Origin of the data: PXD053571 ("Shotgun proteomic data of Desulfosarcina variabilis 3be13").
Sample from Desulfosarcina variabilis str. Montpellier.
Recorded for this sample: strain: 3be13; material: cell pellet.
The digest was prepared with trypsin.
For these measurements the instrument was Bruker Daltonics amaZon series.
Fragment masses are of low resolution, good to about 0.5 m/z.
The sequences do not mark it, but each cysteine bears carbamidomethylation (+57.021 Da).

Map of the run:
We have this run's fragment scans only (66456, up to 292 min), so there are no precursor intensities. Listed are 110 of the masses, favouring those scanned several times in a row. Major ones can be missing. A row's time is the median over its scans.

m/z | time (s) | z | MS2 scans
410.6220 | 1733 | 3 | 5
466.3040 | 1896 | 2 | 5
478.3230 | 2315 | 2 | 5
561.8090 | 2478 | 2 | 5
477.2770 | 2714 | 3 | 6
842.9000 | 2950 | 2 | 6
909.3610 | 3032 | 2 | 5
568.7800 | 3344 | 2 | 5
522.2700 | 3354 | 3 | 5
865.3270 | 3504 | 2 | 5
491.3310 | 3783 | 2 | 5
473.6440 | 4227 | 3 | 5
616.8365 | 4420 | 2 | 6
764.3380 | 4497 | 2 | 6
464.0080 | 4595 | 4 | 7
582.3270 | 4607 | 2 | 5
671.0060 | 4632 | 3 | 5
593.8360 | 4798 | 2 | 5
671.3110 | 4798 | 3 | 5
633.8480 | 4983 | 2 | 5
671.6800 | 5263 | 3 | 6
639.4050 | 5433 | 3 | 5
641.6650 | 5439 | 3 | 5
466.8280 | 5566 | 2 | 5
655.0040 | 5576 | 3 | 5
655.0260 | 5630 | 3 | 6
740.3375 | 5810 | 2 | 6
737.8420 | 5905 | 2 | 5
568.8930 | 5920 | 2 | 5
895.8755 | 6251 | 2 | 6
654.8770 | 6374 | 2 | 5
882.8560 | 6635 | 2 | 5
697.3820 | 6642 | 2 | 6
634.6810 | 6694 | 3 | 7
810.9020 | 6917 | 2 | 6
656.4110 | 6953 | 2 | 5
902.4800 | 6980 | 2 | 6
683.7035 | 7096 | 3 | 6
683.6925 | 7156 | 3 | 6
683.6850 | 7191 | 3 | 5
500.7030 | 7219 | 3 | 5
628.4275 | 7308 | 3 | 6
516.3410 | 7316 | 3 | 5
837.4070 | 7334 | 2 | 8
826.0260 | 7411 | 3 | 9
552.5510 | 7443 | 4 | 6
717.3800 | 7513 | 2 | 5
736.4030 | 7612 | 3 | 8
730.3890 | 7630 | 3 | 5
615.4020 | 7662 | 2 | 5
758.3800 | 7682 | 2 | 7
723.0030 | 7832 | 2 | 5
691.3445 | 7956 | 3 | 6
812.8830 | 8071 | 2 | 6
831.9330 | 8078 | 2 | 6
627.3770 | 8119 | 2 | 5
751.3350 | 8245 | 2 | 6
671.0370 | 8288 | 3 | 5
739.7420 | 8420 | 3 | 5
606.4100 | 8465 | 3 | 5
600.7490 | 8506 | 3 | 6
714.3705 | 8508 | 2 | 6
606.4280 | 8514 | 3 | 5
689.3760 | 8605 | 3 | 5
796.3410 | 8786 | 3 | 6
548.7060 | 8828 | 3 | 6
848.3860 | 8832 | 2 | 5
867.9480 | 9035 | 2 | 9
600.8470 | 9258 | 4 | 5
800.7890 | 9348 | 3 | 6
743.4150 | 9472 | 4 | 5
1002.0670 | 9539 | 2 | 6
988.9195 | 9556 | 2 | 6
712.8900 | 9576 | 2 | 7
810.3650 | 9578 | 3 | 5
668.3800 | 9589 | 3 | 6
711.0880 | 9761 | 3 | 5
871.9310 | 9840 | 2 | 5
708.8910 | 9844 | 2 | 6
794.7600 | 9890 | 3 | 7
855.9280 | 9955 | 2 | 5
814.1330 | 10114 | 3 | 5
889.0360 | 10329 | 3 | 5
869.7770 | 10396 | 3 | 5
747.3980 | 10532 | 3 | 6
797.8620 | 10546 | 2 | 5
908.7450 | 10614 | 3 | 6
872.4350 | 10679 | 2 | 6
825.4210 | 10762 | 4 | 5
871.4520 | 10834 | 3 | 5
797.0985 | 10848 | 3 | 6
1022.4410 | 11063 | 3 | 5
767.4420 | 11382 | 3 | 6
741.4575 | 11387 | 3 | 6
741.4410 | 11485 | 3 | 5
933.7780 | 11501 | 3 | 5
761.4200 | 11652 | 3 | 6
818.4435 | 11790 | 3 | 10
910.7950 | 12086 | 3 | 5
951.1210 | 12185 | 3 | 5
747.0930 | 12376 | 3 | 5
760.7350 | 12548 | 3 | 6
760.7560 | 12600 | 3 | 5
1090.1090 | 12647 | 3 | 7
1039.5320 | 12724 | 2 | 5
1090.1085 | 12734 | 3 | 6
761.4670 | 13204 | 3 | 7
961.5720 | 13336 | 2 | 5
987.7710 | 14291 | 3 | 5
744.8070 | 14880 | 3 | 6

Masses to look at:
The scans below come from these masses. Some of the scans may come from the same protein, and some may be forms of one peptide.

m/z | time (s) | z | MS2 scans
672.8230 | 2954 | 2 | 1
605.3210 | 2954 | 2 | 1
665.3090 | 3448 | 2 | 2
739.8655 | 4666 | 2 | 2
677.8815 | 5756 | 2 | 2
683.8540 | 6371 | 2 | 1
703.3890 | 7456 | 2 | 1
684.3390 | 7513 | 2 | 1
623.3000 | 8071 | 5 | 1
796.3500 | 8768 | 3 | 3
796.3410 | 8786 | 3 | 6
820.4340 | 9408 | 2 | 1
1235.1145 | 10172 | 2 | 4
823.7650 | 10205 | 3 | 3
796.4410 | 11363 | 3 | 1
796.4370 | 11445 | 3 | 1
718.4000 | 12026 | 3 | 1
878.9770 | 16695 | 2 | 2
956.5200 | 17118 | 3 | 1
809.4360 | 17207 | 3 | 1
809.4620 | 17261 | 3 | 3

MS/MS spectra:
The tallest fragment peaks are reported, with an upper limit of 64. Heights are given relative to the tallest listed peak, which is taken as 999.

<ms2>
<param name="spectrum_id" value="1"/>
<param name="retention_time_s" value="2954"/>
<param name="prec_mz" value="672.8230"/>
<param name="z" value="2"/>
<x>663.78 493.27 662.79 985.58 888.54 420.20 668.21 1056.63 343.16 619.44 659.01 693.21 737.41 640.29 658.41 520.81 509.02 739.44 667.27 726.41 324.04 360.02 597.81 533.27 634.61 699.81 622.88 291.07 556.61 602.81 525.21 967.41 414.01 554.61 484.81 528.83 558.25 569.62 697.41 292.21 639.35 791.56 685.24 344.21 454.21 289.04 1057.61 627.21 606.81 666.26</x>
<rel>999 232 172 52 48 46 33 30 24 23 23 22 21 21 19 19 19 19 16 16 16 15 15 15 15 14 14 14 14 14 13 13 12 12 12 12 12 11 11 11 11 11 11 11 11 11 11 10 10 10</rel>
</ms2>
Putative peptide: QCAPPEEIESGK
Confidence: almost certain
Alternatives: n/a
Protein: Hydroxylamine reductase (hcp_1, A0A5K7YXN8, Desulfosarcina widdelii)
Fragment assignments: {"b3-NH3": 343.16, "y4": 420.20, "y9^2": 493.27, "y6": 662.79, "precursor-H2O^2": 663.78, "y8": 888.54, "y9": 985.58, "y10": 1056.63, "y10+i": 1057.61}

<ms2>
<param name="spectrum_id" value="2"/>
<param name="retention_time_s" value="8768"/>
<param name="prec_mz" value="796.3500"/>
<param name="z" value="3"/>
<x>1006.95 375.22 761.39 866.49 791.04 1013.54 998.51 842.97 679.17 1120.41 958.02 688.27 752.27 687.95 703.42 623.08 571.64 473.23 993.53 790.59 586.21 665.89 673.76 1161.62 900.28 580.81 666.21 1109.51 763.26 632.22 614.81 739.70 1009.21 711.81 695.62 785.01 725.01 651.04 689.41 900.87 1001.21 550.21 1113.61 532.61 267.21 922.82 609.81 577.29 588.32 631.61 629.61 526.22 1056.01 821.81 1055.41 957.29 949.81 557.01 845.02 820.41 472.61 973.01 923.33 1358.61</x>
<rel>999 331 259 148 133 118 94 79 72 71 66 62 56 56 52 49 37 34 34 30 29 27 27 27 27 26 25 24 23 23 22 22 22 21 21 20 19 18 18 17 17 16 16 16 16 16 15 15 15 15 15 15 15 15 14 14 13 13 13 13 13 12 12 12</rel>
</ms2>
Putative peptide: VAGCGVCHTDLGFFYDNVPMK
Confidence: almost certain
Alternatives: n/a
Protein: Dehydrogenase (DSCO28_67890, A0A5K8A110, Desulfosarcina ovata)
Fragment assignments: {"y3": 375.22, "y9^2": 580.81, "y11^2": 665.89, "b13^2": 687.95, "y6": 703.42, "b14^2": 761.39, "precursor-H2O^3": 790.59, "y7": 866.49, "b18^2": 1006.95, "y8": 1013.54}

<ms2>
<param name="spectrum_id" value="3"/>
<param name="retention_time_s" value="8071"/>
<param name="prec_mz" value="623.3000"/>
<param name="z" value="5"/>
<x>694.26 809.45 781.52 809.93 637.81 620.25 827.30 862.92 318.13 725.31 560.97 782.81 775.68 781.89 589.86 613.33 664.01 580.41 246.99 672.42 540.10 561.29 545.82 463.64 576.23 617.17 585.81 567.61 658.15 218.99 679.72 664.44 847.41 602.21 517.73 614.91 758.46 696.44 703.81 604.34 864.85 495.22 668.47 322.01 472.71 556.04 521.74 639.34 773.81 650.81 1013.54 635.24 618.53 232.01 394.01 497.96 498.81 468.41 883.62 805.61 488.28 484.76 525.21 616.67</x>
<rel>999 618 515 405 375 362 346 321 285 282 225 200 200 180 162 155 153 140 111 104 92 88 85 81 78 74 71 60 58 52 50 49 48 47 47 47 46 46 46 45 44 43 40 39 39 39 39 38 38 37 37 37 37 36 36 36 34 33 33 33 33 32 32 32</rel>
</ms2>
Putative peptide: RLCVNDN[Deamidated]NHPNNIYIDAIKPDGDKCR
Confidence: less likely
Alternatives: RLCVNDNNHPNNIYIDAIKPDGDKCR picked at isotope +1 - less likely; RLCVNDNN[Deamidated]HPNNIYIDAIKPDGDKCR - less likely; RLCVNDNNHPN[Deamidated]NIYIDAIKPDGDKCR - less likely
Deamidation and a 13C precursor both add about 1 Da.
Protein: Adenylate kinase (adk, A0A5K8A2G9, Desulfosarcina ovata), if the peptide is right
Fragment assignments for the leading candidate: {"y2-NH3 or y5^2": 318.13, "y4-NH3": 561.29, "y10^2": 580.41, "y5": 635.24, "y11^2": 637.81, "y17^3": 664.01, "y12^2": 694.26, "b12^2": 725.31, "b6": 758.46, "y13^2": 775.68, "b13^2": 781.52, "y7": 847.41}

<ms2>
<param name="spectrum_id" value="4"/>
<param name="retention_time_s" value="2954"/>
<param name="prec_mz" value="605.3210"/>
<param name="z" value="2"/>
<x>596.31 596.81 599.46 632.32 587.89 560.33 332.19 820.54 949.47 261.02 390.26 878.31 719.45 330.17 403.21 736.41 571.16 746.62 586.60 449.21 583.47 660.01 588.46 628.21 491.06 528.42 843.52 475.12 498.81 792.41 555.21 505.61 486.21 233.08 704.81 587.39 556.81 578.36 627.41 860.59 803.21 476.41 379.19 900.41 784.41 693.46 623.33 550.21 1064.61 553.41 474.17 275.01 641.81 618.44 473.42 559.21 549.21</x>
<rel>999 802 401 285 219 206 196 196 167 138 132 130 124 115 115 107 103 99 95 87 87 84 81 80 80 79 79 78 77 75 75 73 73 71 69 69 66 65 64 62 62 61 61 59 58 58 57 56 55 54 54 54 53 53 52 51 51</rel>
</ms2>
Putative peptide: IFETSGTAAGQK
Confidence: almost certain
Alternatives: n/a
Protein: Dehydrogenase (DSCO28_67890, A0A5K8A110, Desulfosarcina ovata)
Fragment assignments: {"a2": 233.08, "b2": 261.02, "y2": 275.01, "y3": 332.19, "b3": 390.26, "y4": 403.21, "b4-H2O": 473.42, "y5": 474.17, "b4": 491.06, "a5": 550.21, "b5-H2O": 560.33, "b5": 578.36, "precursor-H2O^2": 596.31, "y7": 632.32, "y8": 719.45, "b7": 736.41, "y9": 820.54, "b9": 878.31, "y10": 949.47}

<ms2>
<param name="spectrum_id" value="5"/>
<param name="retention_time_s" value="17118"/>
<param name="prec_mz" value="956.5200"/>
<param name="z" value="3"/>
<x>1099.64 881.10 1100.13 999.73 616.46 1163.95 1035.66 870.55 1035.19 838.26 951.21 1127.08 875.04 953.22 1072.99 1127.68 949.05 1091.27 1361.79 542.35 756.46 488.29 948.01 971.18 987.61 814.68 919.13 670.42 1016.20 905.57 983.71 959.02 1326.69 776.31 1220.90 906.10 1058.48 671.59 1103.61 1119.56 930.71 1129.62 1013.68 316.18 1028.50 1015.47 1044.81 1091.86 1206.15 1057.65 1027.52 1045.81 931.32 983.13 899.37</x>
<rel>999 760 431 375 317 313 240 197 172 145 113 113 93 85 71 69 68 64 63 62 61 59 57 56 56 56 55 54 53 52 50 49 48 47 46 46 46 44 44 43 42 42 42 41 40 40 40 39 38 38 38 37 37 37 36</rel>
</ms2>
Putative peptide: LDEALKEAGMALDIVVEILLDREIAK
Confidence: highly likely
Alternatives: n/a
Protein: Adenylate kinase (adk, A0A5K8A2G9, Desulfosarcina ovata)
Fragment assignments: {"b5": 542.35, "y5": 616.46, "b6": 670.42, "b8": 870.55, "y16^2": 905.57, "y17^2": 971.18, "y18^2": 999.73, "y19^2": 1035.19, "b10": 1058.48, "y20^2": 1099.64, "b21^2": 1127.08, "b11": 1129.62, "y21^2": 1163.95}

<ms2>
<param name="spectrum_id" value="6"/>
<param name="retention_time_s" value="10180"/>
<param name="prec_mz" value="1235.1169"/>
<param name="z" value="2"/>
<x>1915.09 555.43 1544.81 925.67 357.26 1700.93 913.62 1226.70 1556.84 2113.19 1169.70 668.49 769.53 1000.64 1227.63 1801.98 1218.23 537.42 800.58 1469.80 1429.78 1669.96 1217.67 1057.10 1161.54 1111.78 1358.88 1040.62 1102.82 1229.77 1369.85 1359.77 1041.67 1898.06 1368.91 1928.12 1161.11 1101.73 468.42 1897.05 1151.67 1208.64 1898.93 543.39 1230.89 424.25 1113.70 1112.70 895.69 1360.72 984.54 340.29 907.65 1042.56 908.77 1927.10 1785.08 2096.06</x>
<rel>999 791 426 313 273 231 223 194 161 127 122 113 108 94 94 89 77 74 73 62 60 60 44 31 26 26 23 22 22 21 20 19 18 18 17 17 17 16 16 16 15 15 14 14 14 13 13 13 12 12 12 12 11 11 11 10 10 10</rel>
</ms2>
Putative peptide: GKDLESGLLSTQEADGVTIPTPQL
Confidence: almost certain
Alternatives: n/a
Protein: AprB (aprB, A6YCU6, Desulfosarcina variabilis)
Fragment assignments: {"y3": 357.26, "y5-H2O": 537.42, "b5": 543.39, "y5": 555.43, "y6": 668.49, "y7": 769.53, "b8": 800.58, "b9": 913.62, "y9": 925.67, "b10": 1000.64, "y10": 1040.62, "y10+i": 1041.67, "b21^2": 1057.10, "y11": 1111.78, "y11+i": 1112.70, "b23^2": 1169.70, "b12": 1229.77, "b12+i": 1230.89, "b13": 1358.88, "b13+i": 1359.77, "b14": 1429.78, "y14": 1469.80, "b15": 1544.81, "y15": 1556.84, "y16": 1669.96, "b17": 1700.93, "b18": 1801.98, "b19-H2O": 1897.05, "b19": 1915.09, "b21": 2113.19}

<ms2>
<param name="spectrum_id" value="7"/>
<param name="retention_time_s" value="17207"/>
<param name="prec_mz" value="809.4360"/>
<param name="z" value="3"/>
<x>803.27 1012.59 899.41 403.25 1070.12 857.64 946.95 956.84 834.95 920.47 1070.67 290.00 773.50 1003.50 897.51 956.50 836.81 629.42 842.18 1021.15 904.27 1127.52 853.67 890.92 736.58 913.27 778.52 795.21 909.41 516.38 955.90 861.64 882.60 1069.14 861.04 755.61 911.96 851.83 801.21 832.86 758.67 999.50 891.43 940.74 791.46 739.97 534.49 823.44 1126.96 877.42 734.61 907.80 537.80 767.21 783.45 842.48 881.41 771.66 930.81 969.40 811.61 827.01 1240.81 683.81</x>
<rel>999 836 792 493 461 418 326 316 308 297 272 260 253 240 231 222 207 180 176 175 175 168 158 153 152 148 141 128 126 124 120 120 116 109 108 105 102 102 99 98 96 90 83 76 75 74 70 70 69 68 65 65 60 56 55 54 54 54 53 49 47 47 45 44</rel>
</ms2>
Putative peptide: LDEALKEAGMALDIVVEILLDR
Confidence: almost certain
Alternatives: n/a
Protein: Adenylate kinase (adk, A0A5K8A2G9, Desulfosarcina ovata)
Fragment assignments: {"y2": 290.00, "y3": 403.25, "y4": 516.38, "y5": 629.42, "y6": 758.67, "b16^2": 834.95, "a8": 842.48, "y7": 857.64, "b17^2": 899.41, "b9-H2O": 909.41, "b18-H2O^2": 946.95, "b18^2": 955.90, "y8": 956.84, "y18^2": 999.50, "b19^2": 1012.59, "b20^2": 1069.14, "b21^2": 1126.96}

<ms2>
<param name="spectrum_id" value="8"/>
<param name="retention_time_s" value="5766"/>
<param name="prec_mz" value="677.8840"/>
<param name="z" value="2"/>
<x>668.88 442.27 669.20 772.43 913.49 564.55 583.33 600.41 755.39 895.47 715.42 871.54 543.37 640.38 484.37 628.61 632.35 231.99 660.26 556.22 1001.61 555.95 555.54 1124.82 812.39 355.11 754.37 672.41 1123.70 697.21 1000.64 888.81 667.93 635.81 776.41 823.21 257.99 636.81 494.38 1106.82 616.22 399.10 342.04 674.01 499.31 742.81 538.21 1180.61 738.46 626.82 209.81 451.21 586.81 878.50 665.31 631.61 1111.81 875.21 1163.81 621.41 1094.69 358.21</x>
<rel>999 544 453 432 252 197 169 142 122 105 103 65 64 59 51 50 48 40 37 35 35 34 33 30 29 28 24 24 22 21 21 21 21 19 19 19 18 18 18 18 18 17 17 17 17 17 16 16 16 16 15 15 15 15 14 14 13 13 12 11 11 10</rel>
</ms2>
Putative peptide: LLQEVGDGTPLGR
Confidence: almost certain
Alternatives: n/a
Protein: Aldehyde ferredoxin oxidoreductase (DSCO28_35380, A0A5K7ZRY9, Desulfosarcina ovata)
Fragment assignments: {"y4": 442.27, "b4": 484.37, "y5": 543.37, "y11-H2O^2": 555.95, "y11^2": 564.55, "b5": 583.33, "y6": 600.41, "b6": 640.38, "precursor-H2O^2": 668.88, "y7": 715.42, "y8-H2O": 754.37, "b7": 755.39, "y8": 772.43, "b8": 812.39, "y9": 871.54, "b9-H2O": 895.47, "b9": 913.49, "y10": 1000.64, "b11": 1123.70, "b12": 1180.61}

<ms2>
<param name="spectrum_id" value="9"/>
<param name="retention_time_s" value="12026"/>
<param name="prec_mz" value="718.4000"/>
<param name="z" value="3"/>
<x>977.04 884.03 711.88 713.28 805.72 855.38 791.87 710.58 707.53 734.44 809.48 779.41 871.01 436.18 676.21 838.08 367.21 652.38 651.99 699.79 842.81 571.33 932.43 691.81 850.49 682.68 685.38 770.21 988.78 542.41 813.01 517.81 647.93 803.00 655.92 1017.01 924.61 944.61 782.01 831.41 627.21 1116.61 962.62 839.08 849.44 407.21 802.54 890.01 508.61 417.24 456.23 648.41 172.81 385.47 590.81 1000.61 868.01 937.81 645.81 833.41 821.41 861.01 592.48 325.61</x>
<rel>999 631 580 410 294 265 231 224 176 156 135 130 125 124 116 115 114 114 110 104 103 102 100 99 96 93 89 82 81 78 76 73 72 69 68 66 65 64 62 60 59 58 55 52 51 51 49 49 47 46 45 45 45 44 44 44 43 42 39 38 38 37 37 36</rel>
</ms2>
Putative peptide: VVSVGEIVDAVVLDIKPENR picked at isotope +2
Confidence: almost certain
Alternatives: n/a
Protein: Small ribosomal subunit protein bS1 (rpsA_1, A0A5K7ZH03, Desulfosarcina ovata)
Fragment assignments: {"b4-H2O": 367.21, "y7^2": 436.18, "y9^2": 542.41, "b6": 571.33, "y18^3": 651.99, "precursor-H2O^3": 711.88, "y13^2": 734.44, "y15^2": 855.38, "y16^2": 884.03, "b18^2": 932.43, "y18^2": 977.04}

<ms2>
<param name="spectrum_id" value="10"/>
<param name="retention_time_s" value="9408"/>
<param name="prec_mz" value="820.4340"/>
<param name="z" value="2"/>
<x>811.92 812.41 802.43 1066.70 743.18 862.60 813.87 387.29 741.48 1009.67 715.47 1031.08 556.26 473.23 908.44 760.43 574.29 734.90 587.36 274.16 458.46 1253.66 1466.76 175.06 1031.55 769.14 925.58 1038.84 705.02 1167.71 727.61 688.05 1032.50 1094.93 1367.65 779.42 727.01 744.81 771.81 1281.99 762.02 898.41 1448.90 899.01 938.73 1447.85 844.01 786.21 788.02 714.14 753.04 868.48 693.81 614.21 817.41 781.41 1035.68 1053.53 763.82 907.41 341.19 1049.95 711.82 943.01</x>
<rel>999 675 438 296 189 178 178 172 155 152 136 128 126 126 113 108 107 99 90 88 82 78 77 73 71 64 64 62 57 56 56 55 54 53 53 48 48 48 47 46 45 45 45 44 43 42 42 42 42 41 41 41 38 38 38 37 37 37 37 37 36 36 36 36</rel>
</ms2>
Putative peptide: ATWNTGFFQEALVR
Confidence: almost certain
Alternatives: n/a
Protein: Glycine betaine ABC transporter substrate-binding protein (proX, A0A5K7YYI8, Desulfosarcina widdelii)
Fragment assignments: {"y1": 175.06, "y2": 274.16, "b3-H2O": 341.19, "y3": 387.29, "y4": 458.46, "b4": 473.23, "b5-H2O": 556.26, "b5": 574.29, "y5": 587.36, "b6-NH3": 614.21, "y6": 715.47, "b7-H2O": 760.43, "y7": 862.60, "b8-H2O": 907.41, "b8-NH3": 908.44, "b8": 925.58, "y8": 1009.67, "b9-H2O": 1035.68, "b9": 1053.53, "y9": 1066.70, "y10": 1167.71, "b11": 1253.66, "b13-H2O": 1447.85}

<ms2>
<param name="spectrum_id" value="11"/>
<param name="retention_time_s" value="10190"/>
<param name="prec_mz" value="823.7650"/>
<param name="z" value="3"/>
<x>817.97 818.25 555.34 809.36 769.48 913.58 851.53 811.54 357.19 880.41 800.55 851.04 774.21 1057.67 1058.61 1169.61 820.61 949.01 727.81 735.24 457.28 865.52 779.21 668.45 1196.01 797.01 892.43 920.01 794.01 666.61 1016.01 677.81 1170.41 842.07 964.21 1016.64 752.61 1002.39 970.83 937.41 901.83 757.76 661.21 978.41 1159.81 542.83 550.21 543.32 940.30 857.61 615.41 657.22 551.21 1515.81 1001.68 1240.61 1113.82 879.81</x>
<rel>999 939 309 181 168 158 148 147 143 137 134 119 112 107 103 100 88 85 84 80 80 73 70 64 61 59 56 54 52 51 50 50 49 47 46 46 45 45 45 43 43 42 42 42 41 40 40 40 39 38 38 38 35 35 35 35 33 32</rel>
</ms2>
Same neutral mass as scan 6, at another charge and at about the same time. The peaks in common include that scan's b5, b8, b9, b23^2, y3, y5, y6 and y7.
Putative peptide: GKDLESGLLSTQEADGVTIPTPQL
Confidence: highly likely
Alternatives: n/a
Protein: AprB (aprB, A6YCU6, Desulfosarcina variabilis)
Fragment assignments: {"y3": 357.19, "b9^2": 457.28, "b5": 543.32, "y5": 555.34, "b12^2": 615.41, "y6": 668.45, "y7": 769.48, "b8": 800.55, "precursor-H2O^3": 817.97, "b17-H2O^2": 842.07, "b17^2": 851.04, "b9": 913.58, "b19-H2O^2": 949.01, "b23^2": 1169.61, "y12": 1240.61}

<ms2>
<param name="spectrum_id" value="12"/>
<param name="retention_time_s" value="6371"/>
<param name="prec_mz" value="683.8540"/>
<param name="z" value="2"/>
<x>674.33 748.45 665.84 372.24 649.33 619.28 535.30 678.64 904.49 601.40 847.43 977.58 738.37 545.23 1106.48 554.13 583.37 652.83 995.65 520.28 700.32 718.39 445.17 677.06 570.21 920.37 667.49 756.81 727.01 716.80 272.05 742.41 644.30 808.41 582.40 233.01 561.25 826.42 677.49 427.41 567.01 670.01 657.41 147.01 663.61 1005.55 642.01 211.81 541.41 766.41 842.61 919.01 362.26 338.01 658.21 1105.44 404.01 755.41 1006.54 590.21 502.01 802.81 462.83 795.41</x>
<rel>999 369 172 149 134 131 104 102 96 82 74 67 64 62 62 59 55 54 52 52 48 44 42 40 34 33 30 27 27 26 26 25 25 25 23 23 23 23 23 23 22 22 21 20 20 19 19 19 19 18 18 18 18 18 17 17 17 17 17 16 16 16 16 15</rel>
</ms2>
Putative peptide: LFTTGVVNYPGAK
Confidence: almost certain
Alternatives: n/a
Protein: Hydroxylamine reductase (hcp_1, A0A5K7YXN8, Desulfosarcina widdelii)
Fragment assignments: {"y1": 147.01, "y4": 372.24, "b4-H2O": 445.17, "b5": 520.28, "y5": 535.30, "b6-H2O": 601.40, "b6": 619.28, "y6": 649.33, "b7-H2O": 700.32, "b7": 718.39, "y7": 748.45, "y8": 847.43, "y9": 904.49, "b9-H2O": 977.58, "b9": 995.65}

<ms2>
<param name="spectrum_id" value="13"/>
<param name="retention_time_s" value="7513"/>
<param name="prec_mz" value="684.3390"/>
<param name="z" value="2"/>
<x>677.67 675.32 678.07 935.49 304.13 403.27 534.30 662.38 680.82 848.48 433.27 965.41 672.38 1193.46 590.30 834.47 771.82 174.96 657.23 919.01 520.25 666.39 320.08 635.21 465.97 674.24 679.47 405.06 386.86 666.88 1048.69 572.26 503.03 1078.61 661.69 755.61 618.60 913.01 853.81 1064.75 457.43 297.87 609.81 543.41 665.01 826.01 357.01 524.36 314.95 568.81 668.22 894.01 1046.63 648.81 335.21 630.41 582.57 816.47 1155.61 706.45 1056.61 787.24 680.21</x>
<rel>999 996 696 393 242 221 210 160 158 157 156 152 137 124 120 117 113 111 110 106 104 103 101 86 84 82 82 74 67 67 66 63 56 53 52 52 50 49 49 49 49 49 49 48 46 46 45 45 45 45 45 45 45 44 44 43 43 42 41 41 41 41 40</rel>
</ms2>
Putative peptide: ATM[Oxidation]ISWQMVER
Confidence: almost certain
Alternatives: n/a
Protein: Dehydrogenase (DSCO28_67890, A0A5K8A110, Desulfosarcina ovata)
Fragment assignments: {"y2": 304.13, "b3": 320.08, "y3": 403.27, "b4": 433.27, "b5": 520.25, "y4": 534.30, "y10^2": 648.81, "y5": 662.38, "precursor-H2O^2": 675.32, "b6": 706.45, "b7-H2O": 816.47, "b7": 834.47, "y6": 848.48, "y7": 935.49, "b8": 965.41, "b9-H2O": 1046.63, "y8": 1048.69, "b10": 1193.46}

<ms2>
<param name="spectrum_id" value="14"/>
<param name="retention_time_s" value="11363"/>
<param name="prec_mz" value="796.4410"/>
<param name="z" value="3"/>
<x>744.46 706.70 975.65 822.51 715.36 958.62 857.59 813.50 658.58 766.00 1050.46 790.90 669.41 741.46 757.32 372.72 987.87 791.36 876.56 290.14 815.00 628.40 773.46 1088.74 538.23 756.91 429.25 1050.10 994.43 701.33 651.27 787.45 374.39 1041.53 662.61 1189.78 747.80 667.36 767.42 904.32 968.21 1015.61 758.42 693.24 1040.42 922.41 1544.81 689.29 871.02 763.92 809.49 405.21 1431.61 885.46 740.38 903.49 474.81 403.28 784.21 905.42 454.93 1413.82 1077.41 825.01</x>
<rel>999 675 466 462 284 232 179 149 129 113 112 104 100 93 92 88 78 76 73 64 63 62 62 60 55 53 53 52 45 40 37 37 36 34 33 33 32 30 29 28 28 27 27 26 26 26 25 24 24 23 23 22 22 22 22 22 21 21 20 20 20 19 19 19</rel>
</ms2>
Putative peptide: AYIDKGDLVPDEITIPMILDR
Confidence: almost certain
Alternatives: n/a
Protein: Adenylate kinase (adk, A0A5K8A2G9, Desulfosarcina ovata)
Fragment assignments: {"y2": 290.14, "y6^2": 372.72, "y3": 403.28, "y11^2": 658.58, "y12^2 or b13-H2O^2": 706.70, "b13^2": 715.36, "y6": 744.46, "b14-H2O^2 or b14-NH3^2": 757.32, "b14^2": 766.00, "precursor-H2O^3": 790.90, "b15^2": 822.51, "y7": 857.59, "b8": 876.56, "y8": 958.62, "b9": 975.65}

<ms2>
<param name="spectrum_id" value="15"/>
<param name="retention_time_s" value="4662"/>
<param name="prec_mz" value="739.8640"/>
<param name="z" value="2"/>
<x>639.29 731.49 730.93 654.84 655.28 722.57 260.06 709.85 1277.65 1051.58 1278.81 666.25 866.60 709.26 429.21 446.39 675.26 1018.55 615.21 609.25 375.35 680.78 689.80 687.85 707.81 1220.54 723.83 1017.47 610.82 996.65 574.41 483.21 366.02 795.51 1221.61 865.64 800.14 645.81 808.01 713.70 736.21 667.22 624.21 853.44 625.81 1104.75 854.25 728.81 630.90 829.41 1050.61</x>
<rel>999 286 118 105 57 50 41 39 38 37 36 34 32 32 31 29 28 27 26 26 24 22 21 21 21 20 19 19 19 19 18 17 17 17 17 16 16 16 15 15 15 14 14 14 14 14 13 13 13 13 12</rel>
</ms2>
Putative peptide: TTPEGQANAYADLK
Confidence: almost certain
Alternatives: n/a
Protein: AprB (aprB, A6YCU6, Desulfosarcina variabilis)
Fragment assignments: {"y2": 260.06, "y3": 375.35, "y4": 446.39, "y5": 609.25, "y12^2": 639.29, "precursor-H2O^2": 730.93}

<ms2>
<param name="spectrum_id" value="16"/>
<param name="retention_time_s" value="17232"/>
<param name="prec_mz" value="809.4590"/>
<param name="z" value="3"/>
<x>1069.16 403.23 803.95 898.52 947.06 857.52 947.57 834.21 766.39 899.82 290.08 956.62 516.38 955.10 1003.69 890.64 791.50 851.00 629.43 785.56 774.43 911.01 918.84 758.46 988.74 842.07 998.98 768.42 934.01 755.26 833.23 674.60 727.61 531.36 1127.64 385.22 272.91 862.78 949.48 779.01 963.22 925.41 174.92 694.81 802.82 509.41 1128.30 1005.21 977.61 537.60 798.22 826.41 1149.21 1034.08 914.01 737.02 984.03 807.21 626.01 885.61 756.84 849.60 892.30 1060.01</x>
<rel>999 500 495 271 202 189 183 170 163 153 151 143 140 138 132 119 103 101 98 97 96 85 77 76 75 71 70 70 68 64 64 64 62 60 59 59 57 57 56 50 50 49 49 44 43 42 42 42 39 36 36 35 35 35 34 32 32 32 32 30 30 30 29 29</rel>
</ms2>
Same precursor as scan 7 and at about the same time. Shared peaks include that scan's b20^2, y2, y3, y4, y5, y6, y7 and y8.
Putative peptide: LDEALKEAGMALDIVVEILLDR
Confidence: highly likely
Alternatives: n/a
Protein: Adenylate kinase (adk, A0A5K8A2G9, Desulfosarcina ovata)
Fragment assignments: {"y2": 290.08, "y3-H2O": 385.22, "y3": 403.23, "y4": 516.38, "y5": 629.43, "y6": 758.46, "y14^2": 779.01, "b15^2": 785.56, "y7": 857.52, "b17-H2O^2": 890.64, "b17^2": 899.82, "b18-H2O^2": 947.06, "y8": 956.62, "b19-H2O^2": 1003.69, "b20^2": 1069.16}

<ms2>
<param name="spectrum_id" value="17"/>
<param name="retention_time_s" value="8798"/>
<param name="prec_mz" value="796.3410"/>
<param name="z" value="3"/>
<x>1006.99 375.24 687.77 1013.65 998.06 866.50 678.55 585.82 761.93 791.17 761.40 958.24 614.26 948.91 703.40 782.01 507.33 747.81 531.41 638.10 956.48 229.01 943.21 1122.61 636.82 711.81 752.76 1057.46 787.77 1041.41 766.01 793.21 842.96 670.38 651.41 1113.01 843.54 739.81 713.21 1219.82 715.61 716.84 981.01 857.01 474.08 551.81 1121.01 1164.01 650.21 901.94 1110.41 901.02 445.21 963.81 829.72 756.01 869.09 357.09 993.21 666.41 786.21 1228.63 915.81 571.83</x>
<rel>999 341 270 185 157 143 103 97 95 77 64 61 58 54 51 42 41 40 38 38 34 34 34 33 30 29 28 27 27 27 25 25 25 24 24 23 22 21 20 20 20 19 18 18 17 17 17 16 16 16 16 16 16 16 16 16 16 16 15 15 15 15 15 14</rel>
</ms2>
The same precursor as scan 2 and at about the same time. The peaks in common include scan 2's b13^2, b14^2, b18^2, y3, y6, y7 and y8.
Putative peptide: VAGCGVCHTDLGFFYDNVPMK
Confidence: almost certain
Alternatives: n/a
Protein: Dehydrogenase (DSCO28_67890, A0A5K8A110, Desulfosarcina ovata)
Fragment assignments: {"y3": 375.24, "y8^2": 507.33, "b11^2": 585.82, "b12^2": 614.26, "b13^2": 687.77, "y6": 703.40, "b14^2": 761.40, "y7": 866.50, "b18-H2O^2": 998.06, "b18^2": 1006.99, "y8": 1013.65, "b10": 1057.46}

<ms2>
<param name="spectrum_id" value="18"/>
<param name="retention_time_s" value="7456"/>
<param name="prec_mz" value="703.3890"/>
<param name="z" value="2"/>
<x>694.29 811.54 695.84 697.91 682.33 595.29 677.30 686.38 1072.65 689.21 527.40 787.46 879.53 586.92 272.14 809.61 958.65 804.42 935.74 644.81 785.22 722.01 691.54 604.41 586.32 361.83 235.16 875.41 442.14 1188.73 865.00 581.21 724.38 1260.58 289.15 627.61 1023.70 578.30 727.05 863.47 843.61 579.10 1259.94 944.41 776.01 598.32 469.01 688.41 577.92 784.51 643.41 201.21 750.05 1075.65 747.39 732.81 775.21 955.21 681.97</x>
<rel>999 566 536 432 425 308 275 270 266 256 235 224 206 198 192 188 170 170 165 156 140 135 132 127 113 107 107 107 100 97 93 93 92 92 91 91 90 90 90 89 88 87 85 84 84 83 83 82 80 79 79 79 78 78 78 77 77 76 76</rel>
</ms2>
Putative peptide: YAVNFVNAPIVAK
Confidence: almost certain
Alternatives: n/a
Protein: D-3-phosphoglycerate dehydrogenase (serA_1, A0A5K7ZCU7, Desulfosarcina ovata)
Fragment assignments: {"y2-NH3": 201.21, "b2": 235.16, "y5": 527.40, "b5-NH3": 578.30, "y11^2": 586.32, "b5": 595.29, "y6": 598.32, "b6-NH3": 677.30, "precursor-H2O^2": 694.29, "y8": 811.54, "b8": 879.53, "y9": 958.65, "y10": 1072.65, "b11": 1188.73}

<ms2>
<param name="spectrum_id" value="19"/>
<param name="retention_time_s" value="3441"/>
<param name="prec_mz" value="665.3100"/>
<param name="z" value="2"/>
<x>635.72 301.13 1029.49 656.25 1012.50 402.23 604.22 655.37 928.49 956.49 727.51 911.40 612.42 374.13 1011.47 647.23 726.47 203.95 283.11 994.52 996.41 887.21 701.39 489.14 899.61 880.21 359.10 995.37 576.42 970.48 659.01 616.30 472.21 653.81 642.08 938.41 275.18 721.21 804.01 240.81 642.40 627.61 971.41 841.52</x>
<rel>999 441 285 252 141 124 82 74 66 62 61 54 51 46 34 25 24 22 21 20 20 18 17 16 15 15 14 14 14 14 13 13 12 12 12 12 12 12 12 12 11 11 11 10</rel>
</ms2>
Putative peptide: CNVDDNPITPGK
Confidence: almost certain
Alternatives: n/a
Protein: Thioredoxin (trx, A0A5K7ZK64, Desulfosarcina widdelii)
Fragment assignments: {"y3-H2O": 283.11, "y3": 301.13, "b3": 374.13, "y4": 402.23, "b5": 604.22, "y6": 612.42, "precursor-H2O^2": 656.25, "y7": 726.47, "b8-NH3": 911.40, "b8": 928.49, "y9": 956.49, "b9-H2O": 1011.47, "b9-NH3": 1012.50, "b9": 1029.49}

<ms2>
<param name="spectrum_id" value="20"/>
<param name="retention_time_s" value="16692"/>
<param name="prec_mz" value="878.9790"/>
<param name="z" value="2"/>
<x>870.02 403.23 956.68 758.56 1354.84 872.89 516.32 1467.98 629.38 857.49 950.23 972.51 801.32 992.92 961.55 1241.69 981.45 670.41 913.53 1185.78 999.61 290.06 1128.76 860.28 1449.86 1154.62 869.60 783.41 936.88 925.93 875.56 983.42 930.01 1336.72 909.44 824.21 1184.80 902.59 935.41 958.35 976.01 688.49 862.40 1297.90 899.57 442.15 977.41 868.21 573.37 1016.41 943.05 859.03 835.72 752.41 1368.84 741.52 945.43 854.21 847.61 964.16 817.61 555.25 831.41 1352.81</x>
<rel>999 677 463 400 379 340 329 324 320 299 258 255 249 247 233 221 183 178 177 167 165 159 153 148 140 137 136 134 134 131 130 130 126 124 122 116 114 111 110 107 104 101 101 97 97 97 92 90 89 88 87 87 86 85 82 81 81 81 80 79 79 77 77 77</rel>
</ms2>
Compared with scan 7, this peptide measures about 669.34 Da lighter. The peaks in common include scan 7's y2, y3, y4, y5, y6, y7 and y8.
Putative peptide: EAGMALDIVVEILLDR
Confidence: almost certain
Alternatives: n/a
Protein: Adenylate kinase (adk, A0A5K8A2G9, Desulfosarcina ovata)
Fragment assignments: {"y2": 290.06, "y3": 403.23, "b5-H2O": 442.15, "y4": 516.32, "b6-H2O": 555.25, "b6": 573.37, "y5": 629.38, "b7-H2O": 670.41, "b7": 688.49, "y6-NH3 or y13-H2O^2": 741.52, "y6": 758.56, "b8-H2O": 783.41, "b8": 801.32, "y7": 857.49, "precursor-H2O^2": 870.02, "y8": 956.68, "b10-H2O": 981.45, "b10": 999.61, "b11": 1128.76, "y10": 1184.80, "b12": 1241.69, "y11": 1297.90, "b13-H2O": 1336.72, "b13": 1354.84, "y12": 1368.84, "b14-H2O": 1449.86, "b14": 1467.98}

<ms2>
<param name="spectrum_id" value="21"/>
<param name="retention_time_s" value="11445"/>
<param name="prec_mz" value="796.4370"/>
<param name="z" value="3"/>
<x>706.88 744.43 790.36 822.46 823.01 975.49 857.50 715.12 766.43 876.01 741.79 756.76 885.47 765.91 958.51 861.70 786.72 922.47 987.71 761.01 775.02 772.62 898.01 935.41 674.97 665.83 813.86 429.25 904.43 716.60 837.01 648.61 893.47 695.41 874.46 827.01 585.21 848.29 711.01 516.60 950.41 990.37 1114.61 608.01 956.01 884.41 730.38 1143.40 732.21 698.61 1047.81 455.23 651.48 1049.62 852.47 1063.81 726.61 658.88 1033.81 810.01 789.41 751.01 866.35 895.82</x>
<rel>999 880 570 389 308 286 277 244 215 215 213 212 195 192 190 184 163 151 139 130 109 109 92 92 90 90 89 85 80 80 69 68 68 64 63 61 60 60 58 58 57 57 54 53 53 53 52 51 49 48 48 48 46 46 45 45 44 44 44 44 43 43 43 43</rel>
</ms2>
Same precursor as scan 14. The peaks in common include scan 14's b9, b14^2, b15^2, y6, y7 and y8.
Putative peptide: AYIDKGDLVPDEITIPMILDR
Confidence: highly likely
Alternatives: n/a
Protein: Adenylate kinase (adk, A0A5K8A2G9, Desulfosarcina ovata)
Fragment assignments: {"y7^2": 429.25, "y12^2": 706.88, "y6": 744.43, "y13^2 or b14-H2O^2": 756.76, "b14^2": 765.91, "precursor-H2O^3": 790.36, "b15-NH3^2 or b15-H2O^2": 813.86, "b15^2": 822.46, "y7": 857.50, "y8": 958.51, "b9": 975.49, "b19^2": 1049.62}

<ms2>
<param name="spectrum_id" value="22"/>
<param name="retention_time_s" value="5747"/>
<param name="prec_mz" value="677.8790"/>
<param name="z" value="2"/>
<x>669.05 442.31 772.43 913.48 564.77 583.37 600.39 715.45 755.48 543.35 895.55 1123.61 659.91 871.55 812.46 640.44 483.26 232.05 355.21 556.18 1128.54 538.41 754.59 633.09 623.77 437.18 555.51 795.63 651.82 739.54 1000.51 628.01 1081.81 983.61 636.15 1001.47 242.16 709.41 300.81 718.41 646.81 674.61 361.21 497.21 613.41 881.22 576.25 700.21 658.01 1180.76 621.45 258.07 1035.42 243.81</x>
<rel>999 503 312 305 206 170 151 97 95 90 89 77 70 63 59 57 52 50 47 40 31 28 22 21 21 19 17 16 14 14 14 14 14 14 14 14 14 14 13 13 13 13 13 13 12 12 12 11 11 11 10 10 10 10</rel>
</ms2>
Same precursor as scan 8 and at about the same time. Recurring here: scan 8's b11, y4, y5, y6, y7, y8, y9 and y11^2.
Putative peptide: LLQEVGDGTPLGR
Confidence: almost certain
Alternatives: n/a
Protein: Aldehyde ferredoxin oxidoreductase (DSCO28_35380, A0A5K7ZRY9, Desulfosarcina ovata)
Fragment assignments: {"y2": 232.05, "b3": 355.21, "y4": 442.31, "y5": 543.35, "y11^2": 564.77, "b5": 583.37, "y6": 600.39, "b6": 640.44, "precursor-H2O^2": 669.05, "y7": 715.45, "b7": 755.48, "y8": 772.43, "b8": 812.46, "y9": 871.55, "b9-H2O": 895.55, "b9": 913.48, "b11": 1123.61, "y11": 1128.54}

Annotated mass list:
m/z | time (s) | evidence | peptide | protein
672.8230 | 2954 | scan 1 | QCAPPEEIESGK | Hydroxylamine reductase (A0A5K7YXN8)
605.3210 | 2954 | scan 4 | IFETSGTAAGQK | Dehydrogenase (A0A5K8A110)
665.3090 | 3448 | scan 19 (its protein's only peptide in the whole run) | CNVDDNPITPGK | trx (rests on one peptide)
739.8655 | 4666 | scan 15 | TTPEGQANAYADLK | aprB
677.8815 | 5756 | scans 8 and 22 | LLQEVGDGTPLGR | Aldehyde ferredoxin oxidoreductase (A0A5K7ZRY9)
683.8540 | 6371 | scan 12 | LFTTGVVNYPGAK | Hydroxylamine reductase (A0A5K7YXN8)
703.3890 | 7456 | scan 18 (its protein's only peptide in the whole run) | YAVNFVNAPIVAK | D-3-phosphoglycerate dehydrogenase (A0A5K7ZCU7) (rests on one peptide)
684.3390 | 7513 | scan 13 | ATM[Oxidation]ISWQMVER | Dehydrogenase (A0A5K8A110)
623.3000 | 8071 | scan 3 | RLCVNDN[Deamidated]NHPNNIYIDAIKPDGDKCR (only a guess) | adk, if the peptide is right
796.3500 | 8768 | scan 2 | VAGCGVCHTDLGFFYDNVPMK | Dehydrogenase (A0A5K8A110)
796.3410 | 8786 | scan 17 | VAGCGVCHTDLGFFYDNVPMK | Dehydrogenase (A0A5K8A110)
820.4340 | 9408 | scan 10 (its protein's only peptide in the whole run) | ATWNTGFFQEALVR | proX (rests on one peptide)
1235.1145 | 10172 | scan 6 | GKDLESGLLSTQEADGVTIPTPQL | aprB
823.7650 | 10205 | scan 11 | GKDLESGLLSTQEADGVTIPTPQL | aprB
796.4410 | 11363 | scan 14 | AYIDKGDLVPDEITIPMILDR | adk
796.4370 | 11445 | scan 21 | AYIDKGDLVPDEITIPMILDR | adk
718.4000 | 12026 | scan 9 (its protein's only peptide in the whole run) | VVSVGEIVDAVVLDIKPENR picked at isotope +2 | Small ribosomal subunit protein bS1 (A0A5K7ZH03) (rests on one peptide)
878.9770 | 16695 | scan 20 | EAGMALDIVVEILLDR | adk
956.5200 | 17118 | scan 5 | LDEALKEAGMALDIVVEILLDREIAK | adk
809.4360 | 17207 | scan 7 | LDEALKEAGMALDIVVEILLDR | adk
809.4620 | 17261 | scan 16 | LDEALKEAGMALDIVVEILLDR | adk

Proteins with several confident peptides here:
- Scans 1 and 12: 2 peptides of Hydroxylamine reductase (hcp_1, A0A5K7YXN8, Desulfosarcina widdelii). These scans cover residues 321-333 and 355-366 of its 548 residues.
- Scans 2, 4, 13 and 17: 3 peptides of Dehydrogenase (DSCO28_67890, A0A5K8A110, Desulfosarcina ovata). These scans cover residues 2-12, 35-55 and 253-264 of its 357 residues.
- Scans 5, 7, 14, 16, 20 and 21: 4 peptides of Adenylate kinase (adk, A0A5K8A2G9, Desulfosarcina ovata). These scans cover residues 51-71 and 96-121 of its 225 residues. Scan 3 may belong here too.
- Scans 6, 11 and 15: 2 peptides of AprB (aprB, A6YCU6, Desulfosarcina variabilis). These scans cover residues 71-108 of its 108 residues.